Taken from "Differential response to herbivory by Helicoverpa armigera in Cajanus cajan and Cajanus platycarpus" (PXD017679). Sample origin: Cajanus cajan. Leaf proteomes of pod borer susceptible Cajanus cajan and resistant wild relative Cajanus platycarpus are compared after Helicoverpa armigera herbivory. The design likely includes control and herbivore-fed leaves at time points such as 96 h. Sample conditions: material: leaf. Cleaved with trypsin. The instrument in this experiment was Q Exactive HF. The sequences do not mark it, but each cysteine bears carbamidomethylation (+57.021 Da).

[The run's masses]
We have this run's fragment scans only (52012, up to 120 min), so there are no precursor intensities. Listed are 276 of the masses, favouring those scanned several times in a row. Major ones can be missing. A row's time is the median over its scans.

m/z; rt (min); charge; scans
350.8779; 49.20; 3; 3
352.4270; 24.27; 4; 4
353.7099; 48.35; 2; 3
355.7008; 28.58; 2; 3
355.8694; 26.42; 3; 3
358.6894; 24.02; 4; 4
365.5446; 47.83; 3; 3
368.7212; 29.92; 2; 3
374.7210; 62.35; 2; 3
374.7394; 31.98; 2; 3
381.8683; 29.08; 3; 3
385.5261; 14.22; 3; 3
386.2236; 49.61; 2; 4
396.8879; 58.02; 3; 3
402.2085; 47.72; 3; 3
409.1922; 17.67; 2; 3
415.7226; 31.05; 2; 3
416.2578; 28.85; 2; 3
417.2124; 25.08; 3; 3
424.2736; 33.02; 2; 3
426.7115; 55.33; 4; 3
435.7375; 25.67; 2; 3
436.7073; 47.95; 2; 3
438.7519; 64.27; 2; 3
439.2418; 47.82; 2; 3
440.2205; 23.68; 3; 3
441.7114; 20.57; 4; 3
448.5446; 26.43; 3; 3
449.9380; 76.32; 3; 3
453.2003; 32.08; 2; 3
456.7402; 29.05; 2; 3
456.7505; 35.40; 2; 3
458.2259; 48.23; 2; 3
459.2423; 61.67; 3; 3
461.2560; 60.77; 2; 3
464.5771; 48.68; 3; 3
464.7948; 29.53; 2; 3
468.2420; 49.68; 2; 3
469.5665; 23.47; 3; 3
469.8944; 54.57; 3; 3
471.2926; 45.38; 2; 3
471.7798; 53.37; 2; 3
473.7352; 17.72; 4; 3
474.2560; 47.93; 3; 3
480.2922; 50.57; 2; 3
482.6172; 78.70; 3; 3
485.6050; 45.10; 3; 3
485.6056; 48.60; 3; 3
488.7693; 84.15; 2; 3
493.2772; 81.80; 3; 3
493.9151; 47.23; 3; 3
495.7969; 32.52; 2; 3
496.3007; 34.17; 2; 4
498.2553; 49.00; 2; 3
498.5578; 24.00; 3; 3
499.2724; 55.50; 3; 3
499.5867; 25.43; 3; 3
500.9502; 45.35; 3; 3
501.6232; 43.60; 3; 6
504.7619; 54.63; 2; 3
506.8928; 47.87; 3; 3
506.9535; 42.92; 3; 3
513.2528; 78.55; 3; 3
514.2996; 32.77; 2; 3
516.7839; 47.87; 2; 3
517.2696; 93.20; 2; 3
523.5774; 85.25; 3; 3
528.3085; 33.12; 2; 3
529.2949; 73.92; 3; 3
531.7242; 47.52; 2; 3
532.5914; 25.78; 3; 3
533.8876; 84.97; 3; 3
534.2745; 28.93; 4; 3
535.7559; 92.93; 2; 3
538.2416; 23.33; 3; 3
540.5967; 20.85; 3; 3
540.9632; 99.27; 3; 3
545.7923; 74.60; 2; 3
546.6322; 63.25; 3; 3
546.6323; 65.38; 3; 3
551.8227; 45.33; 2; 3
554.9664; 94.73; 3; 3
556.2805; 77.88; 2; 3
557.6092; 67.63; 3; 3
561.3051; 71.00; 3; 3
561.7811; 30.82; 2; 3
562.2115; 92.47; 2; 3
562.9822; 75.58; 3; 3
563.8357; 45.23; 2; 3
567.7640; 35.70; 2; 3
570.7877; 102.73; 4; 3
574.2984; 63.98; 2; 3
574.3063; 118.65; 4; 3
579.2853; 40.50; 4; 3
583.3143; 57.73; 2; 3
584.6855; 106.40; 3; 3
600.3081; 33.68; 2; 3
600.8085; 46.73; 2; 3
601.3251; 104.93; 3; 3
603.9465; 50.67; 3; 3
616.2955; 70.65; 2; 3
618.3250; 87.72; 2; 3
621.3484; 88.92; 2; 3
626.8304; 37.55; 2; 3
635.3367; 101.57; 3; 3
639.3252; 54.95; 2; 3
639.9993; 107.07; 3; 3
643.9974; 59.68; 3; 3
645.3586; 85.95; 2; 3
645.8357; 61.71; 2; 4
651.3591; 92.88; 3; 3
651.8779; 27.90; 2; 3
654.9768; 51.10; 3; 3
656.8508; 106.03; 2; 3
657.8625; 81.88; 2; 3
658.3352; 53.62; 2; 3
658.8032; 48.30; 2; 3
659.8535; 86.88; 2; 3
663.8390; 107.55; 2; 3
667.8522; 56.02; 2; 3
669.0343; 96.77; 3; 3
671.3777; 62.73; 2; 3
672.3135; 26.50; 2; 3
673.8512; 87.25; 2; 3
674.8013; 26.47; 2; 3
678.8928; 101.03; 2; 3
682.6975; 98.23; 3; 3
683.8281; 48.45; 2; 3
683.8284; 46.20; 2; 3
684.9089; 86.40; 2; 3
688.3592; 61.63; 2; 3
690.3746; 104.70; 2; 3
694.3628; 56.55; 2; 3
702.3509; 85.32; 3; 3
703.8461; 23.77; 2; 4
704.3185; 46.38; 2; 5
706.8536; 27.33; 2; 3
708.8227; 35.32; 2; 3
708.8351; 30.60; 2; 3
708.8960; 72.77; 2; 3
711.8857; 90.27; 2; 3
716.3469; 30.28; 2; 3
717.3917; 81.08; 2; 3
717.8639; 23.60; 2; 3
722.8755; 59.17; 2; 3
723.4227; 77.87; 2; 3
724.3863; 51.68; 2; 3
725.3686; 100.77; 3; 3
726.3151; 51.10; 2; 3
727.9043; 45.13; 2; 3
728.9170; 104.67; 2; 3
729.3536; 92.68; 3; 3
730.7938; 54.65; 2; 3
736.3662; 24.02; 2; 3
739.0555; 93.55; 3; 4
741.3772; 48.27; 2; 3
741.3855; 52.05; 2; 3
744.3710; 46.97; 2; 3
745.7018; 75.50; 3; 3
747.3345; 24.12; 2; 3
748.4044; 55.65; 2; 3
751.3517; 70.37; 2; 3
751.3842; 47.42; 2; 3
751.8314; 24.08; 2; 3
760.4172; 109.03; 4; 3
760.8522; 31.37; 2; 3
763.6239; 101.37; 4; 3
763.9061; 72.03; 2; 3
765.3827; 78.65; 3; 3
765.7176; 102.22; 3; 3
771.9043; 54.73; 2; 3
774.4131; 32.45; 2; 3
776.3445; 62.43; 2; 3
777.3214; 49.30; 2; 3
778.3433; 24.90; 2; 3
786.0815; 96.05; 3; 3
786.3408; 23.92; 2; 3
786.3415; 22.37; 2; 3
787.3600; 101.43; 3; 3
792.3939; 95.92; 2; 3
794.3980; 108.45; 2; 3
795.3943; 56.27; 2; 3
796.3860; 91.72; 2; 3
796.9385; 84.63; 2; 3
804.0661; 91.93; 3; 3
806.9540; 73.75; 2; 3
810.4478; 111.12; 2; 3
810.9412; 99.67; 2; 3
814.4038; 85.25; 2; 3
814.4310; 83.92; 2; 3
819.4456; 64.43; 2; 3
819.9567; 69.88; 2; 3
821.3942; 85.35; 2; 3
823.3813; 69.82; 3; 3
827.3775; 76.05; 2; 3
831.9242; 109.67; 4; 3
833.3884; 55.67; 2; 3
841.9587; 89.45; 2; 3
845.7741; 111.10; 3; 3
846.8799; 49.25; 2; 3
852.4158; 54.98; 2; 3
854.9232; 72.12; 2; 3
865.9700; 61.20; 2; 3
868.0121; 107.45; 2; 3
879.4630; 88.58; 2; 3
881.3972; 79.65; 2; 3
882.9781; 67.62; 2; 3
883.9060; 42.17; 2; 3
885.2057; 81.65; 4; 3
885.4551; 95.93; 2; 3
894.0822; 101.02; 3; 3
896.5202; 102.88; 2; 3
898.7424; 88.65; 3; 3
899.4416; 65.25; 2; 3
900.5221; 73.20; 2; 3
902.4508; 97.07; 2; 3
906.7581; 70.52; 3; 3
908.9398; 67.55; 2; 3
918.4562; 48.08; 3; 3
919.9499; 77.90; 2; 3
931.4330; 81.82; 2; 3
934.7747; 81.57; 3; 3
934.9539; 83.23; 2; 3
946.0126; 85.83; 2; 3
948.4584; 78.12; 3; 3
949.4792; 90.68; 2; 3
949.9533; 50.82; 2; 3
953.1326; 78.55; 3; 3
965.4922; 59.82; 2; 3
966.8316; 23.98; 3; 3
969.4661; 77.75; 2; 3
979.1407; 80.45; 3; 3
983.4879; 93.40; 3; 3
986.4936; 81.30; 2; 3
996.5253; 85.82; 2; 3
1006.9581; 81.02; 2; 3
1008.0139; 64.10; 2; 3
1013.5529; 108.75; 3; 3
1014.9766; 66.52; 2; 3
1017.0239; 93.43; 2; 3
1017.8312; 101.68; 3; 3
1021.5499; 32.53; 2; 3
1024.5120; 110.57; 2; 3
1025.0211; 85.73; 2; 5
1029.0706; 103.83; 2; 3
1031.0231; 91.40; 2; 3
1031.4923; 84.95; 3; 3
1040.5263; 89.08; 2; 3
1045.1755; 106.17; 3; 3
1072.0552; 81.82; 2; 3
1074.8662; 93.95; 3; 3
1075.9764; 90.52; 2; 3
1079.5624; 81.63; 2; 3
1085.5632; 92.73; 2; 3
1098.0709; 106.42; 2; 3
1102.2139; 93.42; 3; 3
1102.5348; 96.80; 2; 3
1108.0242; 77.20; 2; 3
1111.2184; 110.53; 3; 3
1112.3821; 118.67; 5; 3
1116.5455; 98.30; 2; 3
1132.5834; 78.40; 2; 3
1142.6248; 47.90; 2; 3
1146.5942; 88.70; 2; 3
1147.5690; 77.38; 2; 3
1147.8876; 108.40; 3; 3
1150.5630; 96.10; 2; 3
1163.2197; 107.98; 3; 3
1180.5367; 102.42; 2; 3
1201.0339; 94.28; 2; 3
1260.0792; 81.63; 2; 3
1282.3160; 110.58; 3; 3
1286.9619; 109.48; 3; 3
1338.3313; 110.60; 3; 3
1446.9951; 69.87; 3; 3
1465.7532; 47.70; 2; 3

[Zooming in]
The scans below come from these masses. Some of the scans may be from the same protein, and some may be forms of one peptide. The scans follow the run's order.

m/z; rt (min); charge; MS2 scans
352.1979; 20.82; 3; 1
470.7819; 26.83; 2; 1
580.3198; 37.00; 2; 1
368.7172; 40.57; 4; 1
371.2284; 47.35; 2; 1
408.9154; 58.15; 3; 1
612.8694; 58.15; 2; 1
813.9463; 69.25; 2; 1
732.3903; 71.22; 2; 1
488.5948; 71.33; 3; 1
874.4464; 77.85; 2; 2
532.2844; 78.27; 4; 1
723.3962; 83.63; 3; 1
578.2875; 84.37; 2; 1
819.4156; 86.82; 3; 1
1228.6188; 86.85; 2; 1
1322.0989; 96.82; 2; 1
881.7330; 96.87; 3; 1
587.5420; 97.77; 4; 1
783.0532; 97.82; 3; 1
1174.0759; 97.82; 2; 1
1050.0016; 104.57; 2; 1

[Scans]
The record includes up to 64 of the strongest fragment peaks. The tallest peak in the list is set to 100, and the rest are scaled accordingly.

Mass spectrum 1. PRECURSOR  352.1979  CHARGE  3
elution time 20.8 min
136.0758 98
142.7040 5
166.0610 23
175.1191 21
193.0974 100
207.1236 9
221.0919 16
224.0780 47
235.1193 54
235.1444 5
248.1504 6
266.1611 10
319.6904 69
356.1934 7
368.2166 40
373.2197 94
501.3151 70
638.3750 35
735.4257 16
Identified fragments: 175.1191: y1 | 373.2197: y3 | 501.3151: y4 | 638.3750: y5 | 319.6904: y5++ | 735.4257: y6 | 368.2166: y6++ | 221.0919: b2 | 356.1934: y3-NH3 | 193.0974: a2 | 207.1236: internal PH-CO | 235.1193: internal PH | 266.1611: internal HK | 136.0758: Y immonium
Ranking:
  GYVPHKPTR [firm]
Protein: Zinc transporter 11 (KK1_039469, A0A151R9B5)

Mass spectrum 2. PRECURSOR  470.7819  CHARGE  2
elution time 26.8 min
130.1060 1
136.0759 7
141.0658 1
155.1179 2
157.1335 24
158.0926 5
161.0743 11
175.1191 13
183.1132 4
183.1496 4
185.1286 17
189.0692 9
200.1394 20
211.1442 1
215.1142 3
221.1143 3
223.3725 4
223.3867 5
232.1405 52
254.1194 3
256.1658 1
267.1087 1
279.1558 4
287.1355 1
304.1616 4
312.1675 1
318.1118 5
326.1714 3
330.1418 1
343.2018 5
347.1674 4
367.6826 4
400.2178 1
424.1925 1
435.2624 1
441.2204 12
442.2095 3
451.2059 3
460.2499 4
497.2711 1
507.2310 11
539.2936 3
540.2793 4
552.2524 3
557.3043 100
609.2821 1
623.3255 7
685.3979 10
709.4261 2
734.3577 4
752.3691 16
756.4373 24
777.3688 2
Identified fragments: none made
Ranking: unknown

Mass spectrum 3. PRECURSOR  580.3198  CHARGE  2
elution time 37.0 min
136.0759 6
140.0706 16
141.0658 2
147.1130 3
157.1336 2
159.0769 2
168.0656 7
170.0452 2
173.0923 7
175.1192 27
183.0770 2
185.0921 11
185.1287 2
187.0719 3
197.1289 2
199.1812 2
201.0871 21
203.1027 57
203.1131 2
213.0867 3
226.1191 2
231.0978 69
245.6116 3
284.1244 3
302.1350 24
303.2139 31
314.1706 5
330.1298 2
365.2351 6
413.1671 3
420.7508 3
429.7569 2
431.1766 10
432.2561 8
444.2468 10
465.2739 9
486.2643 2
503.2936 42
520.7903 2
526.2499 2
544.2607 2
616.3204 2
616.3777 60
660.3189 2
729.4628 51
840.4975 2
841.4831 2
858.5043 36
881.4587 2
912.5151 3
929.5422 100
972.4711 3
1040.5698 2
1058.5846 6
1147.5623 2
Identified fragments: 175.1192: y1 | 303.2139: y2 | 432.2561: y3 | 503.2936: y4 | 616.3777: y5 | 729.4628: y6 | 365.2351: y6++ | 858.5043: y7 | 429.7569: y7++ | 929.5422: y8 | 465.2739: y8++ | 1058.5846: y9 | 231.0978: b2 | 302.1350: b3 | 431.1766: b4 | 544.2607: b5 | 486.2643: y4-NH3 | 840.4975: y7-H2O | 841.4831: y7-NH3 | 420.7508: y7-H2O++ | 912.5151: y8-NH3 | 1040.5698: y9-H2O | 520.7903: y9-H2O++ | 213.0867: b2-H2O | 284.1244: b3-H2O | 413.1671: b4-H2O | 526.2499: b5-H2O | 203.1027: a2 | 157.1336: internal LA-CO | 173.0923: internal EA-CO | 183.0770: internal EA-H2O | 185.1287: internal LA | 201.0871: internal EA | 314.1706: internal AEL | 330.1298: internal EAE
Ranking:
  TEAELLAEKR [firm]
Protein: NADP-MDH (KK1_023087, A0A151T104)

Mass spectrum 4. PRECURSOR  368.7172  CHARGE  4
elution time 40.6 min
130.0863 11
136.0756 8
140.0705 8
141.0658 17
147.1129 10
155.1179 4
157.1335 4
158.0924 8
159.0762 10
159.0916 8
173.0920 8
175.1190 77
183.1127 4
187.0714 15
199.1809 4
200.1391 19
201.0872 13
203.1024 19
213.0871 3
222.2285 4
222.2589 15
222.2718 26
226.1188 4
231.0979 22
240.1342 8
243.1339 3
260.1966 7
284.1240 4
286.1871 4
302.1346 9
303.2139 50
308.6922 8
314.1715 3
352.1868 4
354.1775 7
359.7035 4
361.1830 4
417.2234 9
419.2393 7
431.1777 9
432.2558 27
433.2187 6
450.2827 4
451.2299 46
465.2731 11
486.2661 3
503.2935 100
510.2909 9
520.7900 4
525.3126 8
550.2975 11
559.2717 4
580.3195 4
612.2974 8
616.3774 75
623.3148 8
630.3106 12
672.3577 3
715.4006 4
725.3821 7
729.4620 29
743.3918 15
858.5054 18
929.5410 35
Compared with scan 3, the neutral mass is about 312.21 Da heavier. Recurring here: scan 3's y2, y3, y4, y5, y6, y7, y8 and y8++. Moved by the same mass: that scan's b4 to 743.3918 (b7 here).
Identified fragments: 175.1190: y1 | 303.2139: y2 | 432.2558: y3 | 503.2935: y4 | 616.3774: y5 | 308.6922: y5++ | 729.4620: y6 | 858.5054: y7 | 929.5410: y8 | 465.2731: y8++ | 580.3195: y10++ | 743.3918: b7 | 158.0924: y1-NH3 | 286.1871: y2-NH3 | 486.2661: y4-NH3 | 520.7900: y9-H2O++ | 725.3821: b7-H2O | 157.1335: a2 | 715.4006: a7 | 173.0920: internal EA-CO | 200.1391: internal AK | 201.0872: internal EA | 203.1024: internal TE-CO | 213.0871: internal TE-H2O | 231.0979: internal TE | 243.1339: internal EL | 284.1240: internal TEA-H2O | 302.1346: internal TEA | 314.1715: internal AEL | 431.1777: internal TEAE
Ranking:
  IAKTEAELLAEKR [firm]
Protein: NADP-MDH (KK1_023087, A0A151T104)

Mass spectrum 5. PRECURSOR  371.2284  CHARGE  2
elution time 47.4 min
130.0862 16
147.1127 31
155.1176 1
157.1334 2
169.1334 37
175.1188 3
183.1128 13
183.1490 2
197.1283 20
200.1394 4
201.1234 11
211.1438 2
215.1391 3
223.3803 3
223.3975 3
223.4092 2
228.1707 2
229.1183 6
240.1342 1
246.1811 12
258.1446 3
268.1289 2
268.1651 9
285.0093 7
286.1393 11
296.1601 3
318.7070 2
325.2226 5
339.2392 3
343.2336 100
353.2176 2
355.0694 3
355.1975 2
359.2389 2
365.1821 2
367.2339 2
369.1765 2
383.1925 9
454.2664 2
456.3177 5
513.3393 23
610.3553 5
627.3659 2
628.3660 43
Identified fragments: 147.1127: y1 | 246.1811: y2 | 343.2336: y3 | 456.3177: y4 | 513.3393: y5 | 628.3660: y6 | 229.1183: b2 | 286.1393: b3 | 130.0862: y1-NH3 | 228.1707: y2-H2O | 325.2226: y3-H2O | 610.3553: y6-H2O | 268.1289: b3-H2O | 201.1234: a2 | 258.1446: a3 | 169.1334: internal PV-CO | 183.1490: internal LP-CO | 197.1283: internal PV | 211.1438: internal LP | 268.1651: internal GLP | 367.2339: internal GLPV | 383.1925: internal DGLP
Ranking:
  IDGLPVK [firm]
Protein: NADP-MDH (KK1_023087, A0A151T104)

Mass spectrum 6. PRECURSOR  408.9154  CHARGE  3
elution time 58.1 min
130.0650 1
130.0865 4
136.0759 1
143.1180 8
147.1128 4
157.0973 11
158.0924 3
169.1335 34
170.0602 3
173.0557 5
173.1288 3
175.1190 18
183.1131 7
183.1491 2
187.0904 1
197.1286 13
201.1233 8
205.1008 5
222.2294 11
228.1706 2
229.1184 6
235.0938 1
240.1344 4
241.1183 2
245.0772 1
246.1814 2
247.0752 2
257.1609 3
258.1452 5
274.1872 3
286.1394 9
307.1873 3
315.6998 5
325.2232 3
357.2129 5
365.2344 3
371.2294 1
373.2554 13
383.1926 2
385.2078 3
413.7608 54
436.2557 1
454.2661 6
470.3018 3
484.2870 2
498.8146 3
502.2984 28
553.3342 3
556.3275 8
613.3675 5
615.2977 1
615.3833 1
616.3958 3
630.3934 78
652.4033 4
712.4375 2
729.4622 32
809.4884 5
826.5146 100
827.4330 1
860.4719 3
Compared with scan 5, this peptide measures about 483.28 Da heavier. Recurring here: scan 5's b2 and b3. Shifted by that mass: that scan's y1 to 630.3934 (y5 here), y2 to 729.4622 (y6 here), y3 to 826.5146 (y7 here).
Identified fragments: 175.1190: y1 | 274.1872: y2 | 373.2554: y3 | 502.2984: y4 | 630.3934: y5 | 315.6998: y5++ | 729.4622: y6 | 365.2344: y6++ | 826.5146: y7 | 413.7608: y7++ | 470.3018: y8++ | 498.8146: y9++ | 556.3275: y10++ | 229.1184: b2 | 286.1394: b3 | 158.0924: y1-NH3 | 257.1609: y2-NH3 | 484.2870: y4-H2O | 613.3675: y5-NH3 | 307.1873: y5-NH3++ | 712.4375: y6-NH3 | 809.4884: y7-NH3 | 201.1233: a2 | 258.1452: a3 | 169.1335: internal PV-CO | 173.0557: internal DG | 197.1286: internal PV | 228.1706: internal VK | 325.2232: internal PVK | 357.2129: internal VKE | 383.1926: internal DGLP | 454.2661: internal PVKE | 553.3342: internal PVKEV | 652.4033: internal PVKEVV
Ranking:
  IDGLPVKEVVR [firm]
Protein: NADP-MDH (KK1_023087, A0A151T104)

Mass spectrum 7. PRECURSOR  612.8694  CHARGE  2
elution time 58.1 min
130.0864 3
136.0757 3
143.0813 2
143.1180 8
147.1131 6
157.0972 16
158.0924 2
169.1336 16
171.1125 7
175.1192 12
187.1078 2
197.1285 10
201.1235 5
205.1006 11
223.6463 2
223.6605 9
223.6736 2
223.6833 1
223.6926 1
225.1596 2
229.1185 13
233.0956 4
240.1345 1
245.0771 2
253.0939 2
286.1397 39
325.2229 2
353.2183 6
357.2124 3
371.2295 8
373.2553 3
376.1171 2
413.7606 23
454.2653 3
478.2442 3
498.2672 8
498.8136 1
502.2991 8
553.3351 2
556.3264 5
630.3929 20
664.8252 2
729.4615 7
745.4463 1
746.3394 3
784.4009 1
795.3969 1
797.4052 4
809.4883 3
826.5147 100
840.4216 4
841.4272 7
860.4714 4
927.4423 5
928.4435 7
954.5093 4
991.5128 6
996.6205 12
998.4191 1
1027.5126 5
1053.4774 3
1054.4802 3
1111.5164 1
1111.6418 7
Same neutral mass as scan 6, at another charge and at about the same time. Shared peaks include that scan's y3, y4, y5, y6, y7, y7++, y9++ and y10++.
Identified fragments: 175.1192: y1 | 373.2553: y3 | 502.2991: y4 | 630.3929: y5 | 729.4615: y6 | 826.5147: y7 | 413.7606: y7++ | 996.6205: y9 | 498.8136: y9++ | 1111.6418: y10 | 556.3264: y10++ | 229.1185: b2 | 286.1397: b3 | 158.0924: y1-NH3 | 809.4883: y7-NH3 | 353.2183: b7-H2O++ | 201.1235: a2 | 143.1180: internal GL-CO | 169.1336: internal PV-CO | 171.1125: internal GL | 197.1285: internal PV | 325.2229: internal PVK | 357.2124: internal VKE | 454.2653: internal PVKE | 553.3351: internal PVKEV
Ranking:
  IDGLPVKEVVR [firm]
Protein: NADP-MDH (KK1_023087, A0A151T104)

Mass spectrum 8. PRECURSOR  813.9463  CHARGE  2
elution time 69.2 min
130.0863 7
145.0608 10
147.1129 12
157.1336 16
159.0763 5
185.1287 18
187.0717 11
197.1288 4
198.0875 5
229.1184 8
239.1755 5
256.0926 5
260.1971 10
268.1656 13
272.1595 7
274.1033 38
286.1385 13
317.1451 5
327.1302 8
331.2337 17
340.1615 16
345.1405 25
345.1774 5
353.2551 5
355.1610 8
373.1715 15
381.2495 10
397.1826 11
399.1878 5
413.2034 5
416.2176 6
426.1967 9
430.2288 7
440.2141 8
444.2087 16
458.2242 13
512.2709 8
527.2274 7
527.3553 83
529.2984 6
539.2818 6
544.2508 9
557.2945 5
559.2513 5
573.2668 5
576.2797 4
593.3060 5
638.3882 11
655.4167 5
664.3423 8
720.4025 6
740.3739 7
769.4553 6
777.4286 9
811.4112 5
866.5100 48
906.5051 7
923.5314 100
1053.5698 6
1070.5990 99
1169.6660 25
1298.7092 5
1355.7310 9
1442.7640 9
Identified fragments: 147.1129: y1 | 260.1971: y2 | 331.2337: y3 | 527.3553: y5 | 655.4167: y6 | 769.4553: y7 | 866.5100: y8 | 923.5314: y9 | 1070.5990: y10 | 1169.6660: y11 | 1298.7092: y12 | 1355.7310: y13 | 1442.7640: y14 | 185.1287: b2 | 272.1595: b3 | 458.2242: b5 | 557.2945: b6 | 130.0863: y1-NH3 | 638.3882: y6-NH3 | 906.5051: y9-NH3 | 1053.5698: y10-NH3 | 440.2141: b5-H2O | 539.2818: b6-H2O | 157.1336: a2 | 430.2288: a5 | 529.2984: a6 | 145.0608: internal SG | 159.0763: internal AS | 187.0717: internal GE | 197.1288: internal PV | 229.1184: internal EV | 256.0926: internal SGE-H2O | 268.1656: internal PVA | 274.1033: internal SGE | 286.1385: internal GEV | 340.1615: internal PNQ | 345.1405: internal ASGE | 373.1715: internal SGEV | 381.2495: internal PVAL | 397.1826: internal GPNQ
Ranking:
  IASGEVFGPNQPVALK [firm]
Protein: NADP-MDH (KK1_023087, A0A151T104)

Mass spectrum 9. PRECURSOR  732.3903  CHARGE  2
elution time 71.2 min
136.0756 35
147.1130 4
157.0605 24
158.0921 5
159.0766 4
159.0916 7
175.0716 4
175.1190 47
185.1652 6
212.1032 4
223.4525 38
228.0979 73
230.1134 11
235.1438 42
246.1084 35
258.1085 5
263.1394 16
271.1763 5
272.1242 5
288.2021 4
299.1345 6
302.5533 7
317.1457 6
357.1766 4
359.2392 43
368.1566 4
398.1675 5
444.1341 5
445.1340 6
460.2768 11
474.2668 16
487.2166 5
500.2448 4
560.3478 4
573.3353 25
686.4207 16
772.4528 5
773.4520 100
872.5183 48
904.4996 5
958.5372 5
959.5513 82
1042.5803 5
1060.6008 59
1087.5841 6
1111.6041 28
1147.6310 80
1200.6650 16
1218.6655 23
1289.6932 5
Identified fragments: 175.1190: y1 | 288.2021: y2 | 359.2392: y3 | 474.2668: y4 | 573.3353: y5 | 686.4207: y6 | 773.4520: y7 | 872.5183: y8 | 959.5513: y9 | 1060.6008: y10 | 1147.6310: y11 | 1218.6655: y12 | 175.0716: b2 | 246.1084: b3 | 317.1457: b4 | 158.0921: y1-NH3 | 271.1763: y2-NH3 | 1042.5803: y10-H2O | 1200.6650: y12-H2O | 157.0605: b2-H2O | 228.0979: b3-H2O | 299.1345: b4-H2O | 487.2166: b6-H2O | 159.0766: internal SA | 212.1032: internal SAA-H2O | 230.1134: internal SAA
Ranking:
  SSAASTSVSIVDAIR [firm]
Protein: NADP-MDH (KK1_023087, A0A151T104)

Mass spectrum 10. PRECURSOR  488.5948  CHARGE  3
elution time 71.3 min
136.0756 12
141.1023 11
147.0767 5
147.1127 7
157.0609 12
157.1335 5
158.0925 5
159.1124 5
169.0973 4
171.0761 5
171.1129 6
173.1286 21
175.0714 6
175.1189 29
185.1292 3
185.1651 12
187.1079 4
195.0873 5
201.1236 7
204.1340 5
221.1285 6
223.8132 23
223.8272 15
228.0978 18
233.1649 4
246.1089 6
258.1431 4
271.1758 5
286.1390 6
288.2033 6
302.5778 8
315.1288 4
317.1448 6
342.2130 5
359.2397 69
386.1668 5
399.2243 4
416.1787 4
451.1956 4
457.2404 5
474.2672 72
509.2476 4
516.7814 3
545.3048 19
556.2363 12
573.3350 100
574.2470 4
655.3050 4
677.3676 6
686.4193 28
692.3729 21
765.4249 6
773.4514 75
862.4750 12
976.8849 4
Same neutral mass as scan 9, in a different charge state and at about the same time. Recurring here: that scan's b4, y1, y2, y3, y4, y5, y6 and y7.
Identified fragments: 175.1189: y1 | 288.2033: y2 | 359.2397: y3 | 474.2672: y4 | 573.3350: y5 | 686.4193: y6 | 773.4514: y7 | 175.0714: b2 | 246.1089: b3 | 317.1448: b4 | 158.0925: y1-NH3 | 271.1758: y2-NH3 | 342.2130: y3-NH3 | 457.2404: y4-NH3 | 157.0609: b2-H2O | 228.0978: b3-H2O | 386.1668: b5-H2O | 574.2470: b7-H2O | 147.0767: a2 | 157.1335: internal AI-CO | 159.1124: internal SV-CO | 169.0973: internal SV-H2O | 173.1286: internal SI-CO | 185.1292: internal AI | 187.1079: internal SV | 201.1236: internal SI | 286.1390: internal VDA | 399.2243: internal IVDA
Ranking:
  SSAASTSVSIVDAIR [firm]
Protein: NADP-MDH (KK1_023087, A0A151T104)

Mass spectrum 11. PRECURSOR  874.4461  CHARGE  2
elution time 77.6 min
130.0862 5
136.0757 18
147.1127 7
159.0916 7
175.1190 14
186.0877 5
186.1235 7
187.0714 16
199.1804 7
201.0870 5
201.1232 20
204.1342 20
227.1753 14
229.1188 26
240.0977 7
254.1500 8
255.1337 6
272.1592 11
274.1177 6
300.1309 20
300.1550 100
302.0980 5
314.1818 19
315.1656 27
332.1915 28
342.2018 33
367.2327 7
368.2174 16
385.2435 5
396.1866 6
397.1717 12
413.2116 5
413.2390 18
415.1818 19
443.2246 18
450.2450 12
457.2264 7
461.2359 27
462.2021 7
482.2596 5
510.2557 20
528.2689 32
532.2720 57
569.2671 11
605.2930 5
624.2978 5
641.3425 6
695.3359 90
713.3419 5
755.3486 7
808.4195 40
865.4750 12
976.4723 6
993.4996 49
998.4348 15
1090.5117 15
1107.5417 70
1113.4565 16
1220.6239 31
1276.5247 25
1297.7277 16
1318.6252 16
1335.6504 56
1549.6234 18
Identified fragments: 147.1127: y1 | 204.1342: y2 | 332.1915: y3 | 461.2359: y4 | 532.2720: y5 | 695.3359: y6 | 808.4195: y7 | 993.4996: y9 | 1107.5417: y10 | 1220.6239: y11 | 1335.6504: y12 | 187.0714: b2 | 300.1550: b3 | 413.2390: b4 | 528.2689: b5 | 130.0862: y1-NH3 | 186.1235: y2-H2O | 314.1818: y3-H2O | 315.1656: y3-NH3 | 443.2246: y4-H2O | 976.4723: y9-NH3 | 1090.5117: y10-NH3 | 1318.6252: y12-NH3 | 510.2557: b5-H2O | 272.1592: a3 | 385.2435: a4 | 186.0877: internal GQ | 199.1804: internal LL-CO | 201.0870: internal AE | 201.1232: internal DL-CO | 227.1753: internal LL | 229.1188: internal DL | 300.1309: internal NGQ | 342.2018: internal DLL | 413.2116: internal INGQ | 457.2264: internal DLLD | 136.0757: Y immonium
Ranking:
  ADLLDINGQIYAEQGK [firm]
Protein: NADP-MDH (KK1_023087, A0A151T104)

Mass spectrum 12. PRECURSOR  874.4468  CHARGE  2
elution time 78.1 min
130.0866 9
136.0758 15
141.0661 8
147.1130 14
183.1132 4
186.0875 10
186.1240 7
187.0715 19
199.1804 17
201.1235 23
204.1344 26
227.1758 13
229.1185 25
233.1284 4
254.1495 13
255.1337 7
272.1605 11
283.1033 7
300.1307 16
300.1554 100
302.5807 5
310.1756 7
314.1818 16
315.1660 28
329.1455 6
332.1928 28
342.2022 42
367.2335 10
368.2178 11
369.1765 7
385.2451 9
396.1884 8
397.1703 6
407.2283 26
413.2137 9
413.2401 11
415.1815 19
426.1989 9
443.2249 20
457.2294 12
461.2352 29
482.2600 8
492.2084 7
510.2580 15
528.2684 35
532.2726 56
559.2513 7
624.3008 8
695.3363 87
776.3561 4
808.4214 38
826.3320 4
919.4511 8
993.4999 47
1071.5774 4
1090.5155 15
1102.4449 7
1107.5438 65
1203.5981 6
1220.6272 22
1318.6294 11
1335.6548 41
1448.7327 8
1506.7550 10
The same precursor as scan 11. Recurring here: scan 11's y4, y5, y6, y7, y9, y10, y11 and y12.
Identified fragments: 147.1130: y1 | 204.1344: y2 | 332.1928: y3 | 461.2352: y4 | 532.2726: y5 | 695.3363: y6 | 808.4214: y7 | 993.4999: y9 | 1107.5438: y10 | 1220.6272: y11 | 1335.6548: y12 | 1448.7327: y13 | 187.0715: b2 | 300.1554: b3 | 413.2401: b4 | 528.2684: b5 | 130.0866: y1-NH3 | 186.1240: y2-H2O | 314.1818: y3-H2O | 315.1660: y3-NH3 | 443.2249: y4-H2O | 919.4511: y8-NH3 | 1090.5155: y10-NH3 | 1203.5981: y11-NH3 | 1318.6294: y12-NH3 | 510.2580: b5-H2O | 272.1605: a3 | 385.2451: a4 | 186.0875: internal GQ | 199.1804: internal LL-CO | 201.1235: internal DL-CO | 227.1758: internal LL | 229.1185: internal DL | 300.1307: internal NGQ | 329.1455: internal AEQ | 342.2022: internal DLL | 413.2137: internal INGQ | 457.2294: internal DLLD | 492.2084: internal YAEQ | 136.0758: Y immonium
Ranking:
  ADLLDINGQIYAEQGK [firm]
Protein: NADP-MDH (KK1_023087, A0A151T104)

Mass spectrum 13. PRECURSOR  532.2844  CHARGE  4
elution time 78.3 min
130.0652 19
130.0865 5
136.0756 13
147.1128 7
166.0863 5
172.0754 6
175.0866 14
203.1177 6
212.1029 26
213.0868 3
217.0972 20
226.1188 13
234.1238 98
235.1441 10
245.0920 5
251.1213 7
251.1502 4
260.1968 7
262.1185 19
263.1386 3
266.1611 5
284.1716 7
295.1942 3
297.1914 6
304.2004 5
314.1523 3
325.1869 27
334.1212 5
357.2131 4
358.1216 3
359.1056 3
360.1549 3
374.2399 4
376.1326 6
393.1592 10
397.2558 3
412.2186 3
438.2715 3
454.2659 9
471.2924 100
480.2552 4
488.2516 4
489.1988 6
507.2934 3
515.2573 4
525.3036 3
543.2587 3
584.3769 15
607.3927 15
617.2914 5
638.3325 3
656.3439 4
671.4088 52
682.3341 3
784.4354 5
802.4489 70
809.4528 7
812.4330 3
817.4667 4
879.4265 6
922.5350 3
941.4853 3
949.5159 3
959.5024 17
Identified fragments: 147.1128: y1 | 284.1716: y2 | 397.2558: y3 | 607.3927: y5 | 304.2004: y5++ | 809.4528: y7 | 922.5350: y8 | 263.1386: b2 | 879.4265: b7 | 130.0865: y1-NH3 | 266.1611: y2-H2O | 235.1441: a2 | 136.0756: Y immonium
Ranking:
  YVKPDFEPQ[+0.9840]VISDPLLHK [good]
Protein: Beta-ureidopropionase (KK1_023615, A0A151T2E3)

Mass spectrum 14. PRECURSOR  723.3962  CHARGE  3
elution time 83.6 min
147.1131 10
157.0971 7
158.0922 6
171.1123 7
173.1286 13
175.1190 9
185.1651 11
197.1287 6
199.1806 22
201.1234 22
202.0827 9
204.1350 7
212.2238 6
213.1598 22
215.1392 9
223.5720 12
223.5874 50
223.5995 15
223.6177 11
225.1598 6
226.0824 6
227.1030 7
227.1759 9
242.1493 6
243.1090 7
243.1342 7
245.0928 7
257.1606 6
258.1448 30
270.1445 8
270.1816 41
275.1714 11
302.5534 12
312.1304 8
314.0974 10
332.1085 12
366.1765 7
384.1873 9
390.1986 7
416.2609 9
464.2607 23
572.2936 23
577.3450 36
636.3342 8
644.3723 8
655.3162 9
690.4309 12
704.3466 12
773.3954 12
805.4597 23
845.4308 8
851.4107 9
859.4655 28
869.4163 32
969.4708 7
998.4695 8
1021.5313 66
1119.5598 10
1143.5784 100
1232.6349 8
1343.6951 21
Identified fragments: 147.1131: y1 | 275.1714: y2 | 390.1986: y3 | 636.3342: y5 | 773.3954: y6 | 1143.5784: y10 | 572.2936: y10++ | 1343.6951: y12 | 157.0971: b2 | 270.1816: b3 | 257.1606: y2-H2O | 258.1448: y2-NH3 | 655.3162: internal PTTAHF
Ranking:
  VGLIQNSISLPTTAHFVDQK [good]
Protein: Beta-ureidopropionase (KK1_023615, A0A151T2E3)

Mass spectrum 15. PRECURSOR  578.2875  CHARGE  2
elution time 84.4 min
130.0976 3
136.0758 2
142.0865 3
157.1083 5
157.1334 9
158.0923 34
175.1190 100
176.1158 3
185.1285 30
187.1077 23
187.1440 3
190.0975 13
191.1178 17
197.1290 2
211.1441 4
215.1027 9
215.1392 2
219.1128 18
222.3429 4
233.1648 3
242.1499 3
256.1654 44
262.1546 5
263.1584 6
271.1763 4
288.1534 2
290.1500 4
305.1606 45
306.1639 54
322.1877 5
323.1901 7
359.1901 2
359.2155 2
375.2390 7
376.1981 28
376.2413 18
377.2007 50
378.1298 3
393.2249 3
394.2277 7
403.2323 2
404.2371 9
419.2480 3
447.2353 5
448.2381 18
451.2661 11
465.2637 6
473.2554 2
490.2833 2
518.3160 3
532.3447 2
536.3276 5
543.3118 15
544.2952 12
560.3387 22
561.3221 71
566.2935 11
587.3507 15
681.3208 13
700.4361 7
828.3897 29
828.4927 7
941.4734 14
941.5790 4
Identified fragments: 175.1190: y1 | 451.2661: y3 | 566.2935: y4 | 681.3208: y5 | 828.3897: y6 | 941.4734: y7 | 215.1027: b2 | 157.1083: y1-H2O | 158.0923: y1-NH3 | 271.1763: y2-NH3 | 187.1077: a2 | 378.1298: internal FDD | 136.0758: Y immonium
Ranking:
  DVIFDDYLR [firm]
Protein: NADP-MDH (KK1_023087, A0A151T104)
Looks chimeric with: LTLQLPLTTR/2 at m/z 578.36, with 215.1392: b2 | 587.3507: y5 | 700.4361: y6 | 828.4927: y7 | 941.5790: y8

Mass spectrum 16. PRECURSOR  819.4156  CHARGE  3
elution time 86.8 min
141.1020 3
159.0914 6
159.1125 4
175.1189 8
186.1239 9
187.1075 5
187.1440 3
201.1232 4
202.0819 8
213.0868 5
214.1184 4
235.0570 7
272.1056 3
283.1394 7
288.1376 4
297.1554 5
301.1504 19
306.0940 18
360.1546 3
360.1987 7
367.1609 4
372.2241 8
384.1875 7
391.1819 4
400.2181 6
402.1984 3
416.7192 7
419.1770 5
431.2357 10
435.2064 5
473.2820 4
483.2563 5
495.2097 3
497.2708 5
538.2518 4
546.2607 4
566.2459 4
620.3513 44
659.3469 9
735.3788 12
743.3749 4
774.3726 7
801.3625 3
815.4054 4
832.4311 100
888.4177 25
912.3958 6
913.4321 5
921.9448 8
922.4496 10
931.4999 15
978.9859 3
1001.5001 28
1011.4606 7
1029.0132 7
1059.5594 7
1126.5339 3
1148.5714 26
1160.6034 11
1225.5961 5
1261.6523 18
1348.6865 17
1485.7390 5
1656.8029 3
Identified fragments: 175.1189: y1 | 360.1987: y3 | 473.2820: y4 | 620.3513: y5 | 735.3788: y6 | 832.4311: y7 | 416.7192: y7++ | 931.4999: y8 | 1059.5594: y9 | 1160.6034: y10 | 1261.6523: y11 | 1348.6865: y12 | 1485.7390: y13 | 743.3749: y13++ | 1656.8029: y15 | 921.9448: y16++ | 1029.0132: y18++ | 187.1075: b2 | 301.1504: b3 | 400.2181: b4 | 815.4054: y7-NH3 | 913.4321: y16-NH3++ | 283.1394: b3-H2O | 483.2563: b5-H2O | 159.1125: a2 | 372.2241: a4 | 186.1239: internal NV-CO | 201.1232: internal VT | 202.0819: internal SN | 213.0868: internal PD | 214.1184: internal NV | 360.1546: internal PDF | 402.1984: internal SNVT | 495.2097: internal WGNH | 159.0914: W immonium | 922.4496: y16++ M+1
Ranking:
  VSNVTIWGNHSTTQVPDFLNAR [firm]
Protein: NADP-MDH (KK1_023087, A0A151T104)

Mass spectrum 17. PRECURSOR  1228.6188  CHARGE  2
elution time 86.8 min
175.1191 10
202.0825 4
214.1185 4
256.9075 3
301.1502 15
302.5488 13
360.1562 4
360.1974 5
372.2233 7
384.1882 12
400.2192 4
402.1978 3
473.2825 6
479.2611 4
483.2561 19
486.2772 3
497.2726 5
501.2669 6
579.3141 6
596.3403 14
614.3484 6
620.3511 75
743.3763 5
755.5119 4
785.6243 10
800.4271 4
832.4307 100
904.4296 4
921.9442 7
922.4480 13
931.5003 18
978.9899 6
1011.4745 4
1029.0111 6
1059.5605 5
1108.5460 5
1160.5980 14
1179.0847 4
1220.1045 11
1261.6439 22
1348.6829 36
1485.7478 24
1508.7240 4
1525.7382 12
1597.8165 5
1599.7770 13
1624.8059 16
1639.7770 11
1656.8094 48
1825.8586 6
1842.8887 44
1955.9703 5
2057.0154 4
The same neutral mass as scan 16, at another charge and at about the same time. The peaks in common include scan 16's y10, y11, y12, y13, y13++, y15, y16++ and y18++.
Identified fragments: 175.1191: y1 | 360.1974: y3 | 473.2825: y4 | 620.3511: y5 | 832.4307: y7 | 931.5003: y8 | 1059.5605: y9 | 1160.5980: y10 | 1261.6439: y11 | 1348.6829: y12 | 1485.7478: y13 | 743.3763: y13++ | 1599.7770: y14 | 1656.8094: y15 | 1842.8887: y16 | 921.9442: y16++ | 1955.9703: y17 | 2057.0154: y18 | 1029.0111: y18++ | 1179.0847: y21++ | 301.1502: b3 | 400.2192: b4 | 501.2669: b5 | 614.3484: b6 | 800.4271: b7 | 1108.5460: b10 | 1525.7382: b14 | 1624.8059: b15 | 1639.7770: y15-NH3 | 1825.8586: y16-NH3 | 483.2561: b5-H2O | 596.3403: b6-H2O | 1508.7240: b14-NH3 | 372.2233: a4 | 1220.1045: p-NH3++ | 202.0825: internal SN | 214.1185: internal NV | 360.1562: internal PDF | 402.1978: internal SNVT | 922.4480: y16++ M+1
Ranking:
  VSNVTIWGNHSTTQVPDFLNAR [firm]
Protein: NADP-MDH (KK1_023087, A0A151T104)

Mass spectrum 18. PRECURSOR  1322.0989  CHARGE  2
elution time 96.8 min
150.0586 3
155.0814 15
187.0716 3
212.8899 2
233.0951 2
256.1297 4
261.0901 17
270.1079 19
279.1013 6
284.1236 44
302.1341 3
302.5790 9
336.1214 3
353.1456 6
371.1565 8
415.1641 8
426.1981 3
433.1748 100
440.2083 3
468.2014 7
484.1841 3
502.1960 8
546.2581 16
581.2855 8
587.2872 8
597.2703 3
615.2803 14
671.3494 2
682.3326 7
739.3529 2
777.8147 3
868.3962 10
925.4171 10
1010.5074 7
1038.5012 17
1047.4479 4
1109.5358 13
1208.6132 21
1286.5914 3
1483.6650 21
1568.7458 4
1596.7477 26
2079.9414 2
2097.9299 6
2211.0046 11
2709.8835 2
Identified fragments: 150.0586: y1 | 279.1013: y2 | 336.1214: y3 | 433.1748: y4 | 546.2581: y5 | 1047.4479: y10 | 468.2014: b4 | 581.2855: b5 | 682.3326: b6 | 739.3529: b7 | 868.3962: b8 | 925.4171: b9 | 1038.5012: b10 | 1109.5358: b11 | 1208.6132: b12 | 1483.6650: b14 | 1596.7477: b15 | 2097.9299: b20 | 2211.0046: b21 | 261.0901: y2-H2O | 415.1641: y4-H2O | 2079.9414: b20-H2O | 440.2083: a4 | 1010.5074: a10 | 1568.7458: a15 | 155.0814: internal PG | 187.0716: internal GE | 233.0951: internal TM | 270.1079: internal PGD | 284.1236: internal PGE | 371.1565: internal PGDT | 502.1960: internal PGDTM | 615.2803: internal PGDTML
Ranking:
  CVAHLTGEGIAVCDLPGDTMLPGEM [firm]
Protein: NADP-MDH (KK1_023087, A0A151T104)

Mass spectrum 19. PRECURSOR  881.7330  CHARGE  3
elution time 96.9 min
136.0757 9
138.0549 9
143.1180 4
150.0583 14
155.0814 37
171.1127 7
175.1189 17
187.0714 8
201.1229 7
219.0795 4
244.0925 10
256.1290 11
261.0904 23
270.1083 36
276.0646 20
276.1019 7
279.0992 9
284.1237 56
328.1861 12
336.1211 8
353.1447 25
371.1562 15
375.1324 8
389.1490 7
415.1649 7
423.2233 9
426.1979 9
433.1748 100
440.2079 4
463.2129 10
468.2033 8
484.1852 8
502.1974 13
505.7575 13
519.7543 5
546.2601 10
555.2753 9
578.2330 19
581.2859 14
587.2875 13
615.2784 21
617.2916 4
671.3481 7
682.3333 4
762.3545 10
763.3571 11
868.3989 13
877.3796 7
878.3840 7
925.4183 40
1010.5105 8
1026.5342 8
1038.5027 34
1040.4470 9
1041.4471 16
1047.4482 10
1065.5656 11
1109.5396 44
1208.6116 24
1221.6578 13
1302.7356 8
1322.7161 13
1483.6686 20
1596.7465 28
Same neutral mass as scan 18, at another charge and at about the same time. Shared peaks include that scan's b14, b15, y1, y2, y3, y4, y5 and y10.
Identified fragments: 150.0583: y1 | 279.0992: y2 | 336.1211: y3 | 433.1748: y4 | 546.2601: y5 | 1047.4482: y10 | 468.2033: b4 | 581.2859: b5 | 682.3333: b6 | 868.3989: b8 | 925.4183: b9 | 463.2129: b9++ | 1038.5027: b10 | 519.7543: b10++ | 1109.5396: b11 | 555.2753: b11++ | 1208.6116: b12 | 1483.6686: b14 | 1596.7465: b15 | 261.0904: y2-H2O | 415.1649: y4-H2O | 440.2079: a4 | 1010.5105: a10 | 143.1180: internal VA-CO | 155.0814: internal PG | 171.1127: internal VA | 187.0714: internal GE | 244.0925: internal GEG | 270.1083: internal PGD | 276.0646: internal CD | 284.1237: internal PGE | 371.1562: internal PGDT | 375.1324: internal VCD | 389.1490: internal CDL | 502.1974: internal PGDTM | 615.2784: internal PGDTML
Ranking:
  CVAHLTGEGIAVCDLPGDTMLPGEM [firm]
Protein: NADP-MDH (KK1_023087, A0A151T104)

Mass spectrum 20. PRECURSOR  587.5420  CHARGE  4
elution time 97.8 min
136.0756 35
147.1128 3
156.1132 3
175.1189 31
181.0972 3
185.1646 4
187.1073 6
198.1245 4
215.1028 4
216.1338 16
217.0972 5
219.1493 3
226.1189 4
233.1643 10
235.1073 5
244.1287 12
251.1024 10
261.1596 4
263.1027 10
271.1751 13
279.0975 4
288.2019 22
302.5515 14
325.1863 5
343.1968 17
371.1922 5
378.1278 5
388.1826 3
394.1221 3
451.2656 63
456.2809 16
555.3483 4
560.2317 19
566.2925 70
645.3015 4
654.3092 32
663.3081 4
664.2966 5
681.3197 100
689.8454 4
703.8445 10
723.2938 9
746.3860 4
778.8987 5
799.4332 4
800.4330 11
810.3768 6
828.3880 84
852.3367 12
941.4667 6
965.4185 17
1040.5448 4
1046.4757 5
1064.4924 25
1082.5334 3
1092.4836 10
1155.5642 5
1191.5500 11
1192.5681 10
Against scan 15, the neutral mass is about 1191.58 Da heavier. Shared peaks include that scan's y1, y3, y4, y5, y6 and y7.
Identified fragments: 175.1189: y1 | 288.2019: y2 | 451.2656: y3 | 566.2925: y4 | 681.3197: y5 | 828.3880: y6 | 941.4667: y7 | 1040.5448: y8 | 1155.5642: y9 | 216.1338: b2 | 388.1826: b4 | 560.2317: b6 | 723.2938: b7 | 852.3367: b8 | 965.4185: b9 | 1064.4924: b10 | 654.3092: b12++ | 703.8445: b13++ | 271.1751: y2-NH3 | 663.3081: y5-H2O | 664.2966: y5-NH3 | 810.3768: y6-H2O | 198.1245: b2-H2O | 1046.4757: b10-H2O | 645.3015: b12-H2O++ | 187.1073: internal DV-CO | 215.1028: internal DV | 233.1643: internal IF-CO | 235.1073: internal FD-CO | 244.1287: internal KD | 251.1024: internal DY-CO | 261.1596: internal IF | 263.1027: internal FD | 279.0975: internal DY | 343.1968: internal VKD | 378.1278: internal FDD | 394.1221: internal DDY | 456.2809: internal LVKD | 136.0756: Y immonium
Ranking:
  SKGDGDYELVKDVIFDDYLR [firm]
Protein: NADP-MDH (KK1_023087, A0A151T104)

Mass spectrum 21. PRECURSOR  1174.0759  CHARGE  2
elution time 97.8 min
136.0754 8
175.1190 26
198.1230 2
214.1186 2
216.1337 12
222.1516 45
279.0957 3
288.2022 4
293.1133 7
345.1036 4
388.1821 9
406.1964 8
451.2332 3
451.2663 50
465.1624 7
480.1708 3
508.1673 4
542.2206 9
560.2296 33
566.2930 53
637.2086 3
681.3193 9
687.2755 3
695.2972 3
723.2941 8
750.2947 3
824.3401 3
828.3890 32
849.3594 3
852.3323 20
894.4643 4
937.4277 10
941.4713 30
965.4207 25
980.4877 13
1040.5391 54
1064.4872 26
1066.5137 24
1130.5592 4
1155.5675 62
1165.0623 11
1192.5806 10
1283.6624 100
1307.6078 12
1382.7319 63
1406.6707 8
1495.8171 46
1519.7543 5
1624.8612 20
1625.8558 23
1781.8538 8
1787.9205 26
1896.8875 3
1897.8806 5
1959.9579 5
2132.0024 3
Same neutral mass as scan 20, in a different charge state and at about the same time. Recurring here: scan 20's y2, y3, y4, y5, y6, y7, y8 and y9.
Identified fragments: 175.1190: y1 | 288.2022: y2 | 451.2663: y3 | 566.2930: y4 | 681.3193: y5 | 828.3890: y6 | 941.4713: y7 | 1040.5391: y8 | 1155.5675: y9 | 1283.6624: y10 | 1382.7319: y11 | 1495.8171: y12 | 1624.8612: y13 | 1787.9205: y14 | 894.4643: y14++ | 1959.9579: y16 | 980.4877: y16++ | 2132.0024: y18 | 1066.5137: y18++ | 1130.5592: y19++ | 216.1337: b2 | 388.1821: b4 | 560.2296: b6 | 723.2941: b7 | 852.3323: b8 | 965.4207: b9 | 1064.4872: b10 | 1192.5806: b11 | 1307.6078: b12 | 1406.6707: b13 | 1519.7543: b14 | 1781.8538: b16 | 1896.8875: b17 | 198.1230: b2-H2O | 542.2206: b6-H2O | 695.2972: a7 | 824.3401: a8 | 937.4277: a9 | 1165.0623: p-H2O++ | 279.0957: internal DY | 293.1133: internal YE | 345.1036: internal GDGD | 406.1964: internal YEL | 465.1624: internal GDYE | 136.0754: Y immonium | 1625.8558: y13 M+1 | 1897.8806: b17 M+1
Ranking:
  SKGDGDYELVKDVIFDDYLR [firm]
Protein: NADP-MDH (KK1_023087, A0A151T104)

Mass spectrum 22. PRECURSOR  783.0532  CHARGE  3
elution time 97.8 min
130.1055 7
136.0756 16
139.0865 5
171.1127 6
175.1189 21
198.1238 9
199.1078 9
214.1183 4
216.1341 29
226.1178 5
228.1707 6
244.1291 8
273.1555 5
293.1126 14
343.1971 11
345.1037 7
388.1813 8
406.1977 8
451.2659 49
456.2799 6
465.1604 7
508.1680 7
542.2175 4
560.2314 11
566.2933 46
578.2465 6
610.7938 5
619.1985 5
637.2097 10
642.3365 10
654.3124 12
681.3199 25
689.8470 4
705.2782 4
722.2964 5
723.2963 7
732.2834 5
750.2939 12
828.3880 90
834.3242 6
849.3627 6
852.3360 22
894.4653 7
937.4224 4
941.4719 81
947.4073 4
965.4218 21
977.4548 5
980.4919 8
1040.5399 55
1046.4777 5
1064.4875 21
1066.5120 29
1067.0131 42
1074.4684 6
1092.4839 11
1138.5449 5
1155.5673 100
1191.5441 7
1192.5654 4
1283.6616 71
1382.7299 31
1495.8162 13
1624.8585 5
Same neutral mass as scan 21, in a different charge state and at about the same time. Shared peaks include that scan's y9, y10, y11, y12, y13, y14++, y16++ and y18++.
Identified fragments: 175.1189: y1 | 451.2659: y3 | 566.2933: y4 | 681.3199: y5 | 828.3880: y6 | 941.4719: y7 | 1040.5399: y8 | 1155.5673: y9 | 1283.6616: y10 | 642.3365: y10++ | 1382.7299: y11 | 1495.8162: y12 | 1624.8585: y13 | 894.4653: y14++ | 980.4919: y16++ | 1066.5120: y18++ | 216.1341: b2 | 273.1555: b3 | 388.1813: b4 | 560.2314: b6 | 723.2963: b7 | 852.3360: b8 | 965.4218: b9 | 1064.4875: b10 | 654.3124: b12++ | 1138.5449: y9-NH3 | 198.1238: b2-H2O | 199.1078: b2-NH3 | 542.2175: b6-H2O | 705.2782: b7-H2O | 834.3242: b8-H2O | 947.4073: b9-H2O | 1046.4777: b10-H2O | 937.4224: a9 | 228.1707: internal VK | 244.1291: internal KD | 293.1126: internal YE | 343.1971: internal VKD | 345.1037: internal GDGD | 406.1977: internal YEL | 456.2799: internal LVKD | 465.1604: internal GDYE | 136.0756: Y immonium | 1067.0131: y18++ M+1
Ranking:
  SKGDGDYELVKDVIFDDYLR [firm]
Protein: NADP-MDH (KK1_023087, A0A151T104)

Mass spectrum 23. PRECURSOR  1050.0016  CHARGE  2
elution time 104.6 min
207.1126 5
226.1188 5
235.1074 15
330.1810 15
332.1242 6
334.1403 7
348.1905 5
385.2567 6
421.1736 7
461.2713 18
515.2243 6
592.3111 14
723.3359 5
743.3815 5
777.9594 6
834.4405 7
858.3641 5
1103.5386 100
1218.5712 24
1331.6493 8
Identified fragments: 461.2713: y4 | 592.3111: y5 | 834.4405: y7 | 1103.5386: y10 | 1218.5712: y11 | 1331.6493: y12 | 348.1905: b3 | 330.1810: b3-H2O | 207.1126: internal SF-CO | 235.1074: internal SF | 334.1403: internal FAD | 421.1736: internal SFAD
Ranking:
  ISFADSFIDPGDEIMSQVK [good]
Protein: RRM domain-containing protein (KK1_039049, A0A151RAF4)

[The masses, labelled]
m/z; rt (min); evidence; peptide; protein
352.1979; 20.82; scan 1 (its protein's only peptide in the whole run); GYVPHKPTR; Zinc transporter 11 (A0A151R9B5) (rests on one peptide)
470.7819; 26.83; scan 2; unlabelled; -
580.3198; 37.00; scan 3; TEAELLAEKR; NADP-MDH (A0A151T104)
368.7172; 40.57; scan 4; IAKTEAELLAEKR; NADP-MDH (A0A151T104)
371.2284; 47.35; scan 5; IDGLPVK; NADP-MDH (A0A151T104)
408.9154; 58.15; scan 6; IDGLPVKEVVR; NADP-MDH (A0A151T104)
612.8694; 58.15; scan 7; IDGLPVKEVVR; NADP-MDH (A0A151T104)
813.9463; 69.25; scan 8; IASGEVFGPNQPVALK; NADP-MDH (A0A151T104)
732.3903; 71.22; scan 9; SSAASTSVSIVDAIR; NADP-MDH (A0A151T104)
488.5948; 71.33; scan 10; SSAASTSVSIVDAIR; NADP-MDH (A0A151T104)
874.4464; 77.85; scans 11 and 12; ADLLDINGQIYAEQGK; NADP-MDH (A0A151T104)
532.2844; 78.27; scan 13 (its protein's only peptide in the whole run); YVKPDFEPQ[+0.9840]VISDPLLHK; Beta-ureidopropionase (A0A151T2E3) (rests on one peptide)
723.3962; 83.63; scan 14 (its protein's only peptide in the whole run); VGLIQNSISLPTTAHFVDQK; Beta-ureidopropionase (A0A151T2E3) (rests on one peptide)
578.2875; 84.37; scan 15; DVIFDDYLR; NADP-MDH (A0A151T104)
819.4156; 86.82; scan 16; VSNVTIWGNHSTTQVPDFLNAR; NADP-MDH (A0A151T104)
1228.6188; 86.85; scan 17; VSNVTIWGNHSTTQVPDFLNAR; NADP-MDH (A0A151T104)
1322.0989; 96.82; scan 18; CVAHLTGEGIAVCDLPGDTMLPGEM; NADP-MDH (A0A151T104)
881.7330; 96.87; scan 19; CVAHLTGEGIAVCDLPGDTMLPGEM; NADP-MDH (A0A151T104)
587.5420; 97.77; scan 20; SKGDGDYELVKDVIFDDYLR; NADP-MDH (A0A151T104)
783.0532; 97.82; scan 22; SKGDGDYELVKDVIFDDYLR; NADP-MDH (A0A151T104)
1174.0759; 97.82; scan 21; SKGDGDYELVKDVIFDDYLR; NADP-MDH (A0A151T104)
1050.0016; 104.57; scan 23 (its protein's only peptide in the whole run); ISFADSFIDPGDEIMSQVK; RRM domain-containing protein (A0A151RAF4) (rests on one peptide)

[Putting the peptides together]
- Scans 3, 4, 5, 6, 7, 8, 9, 10, 11, 12, 15, 16, 17, 18, 19, 20, 21 and 22: 11 peptides of NADP-MDH (KK1_023087, A0A151T104). These scans cover residues 113-128, 168-183, 247-279, 306-320, 357-376 and 379-416 of its 416 residues.
- Scans 13 and 14: 2 peptides of Beta-ureidopropionase (KK1_023615, A0A151T2E3). These scans cover residues 91-110 and 387-404 of its 407 residues.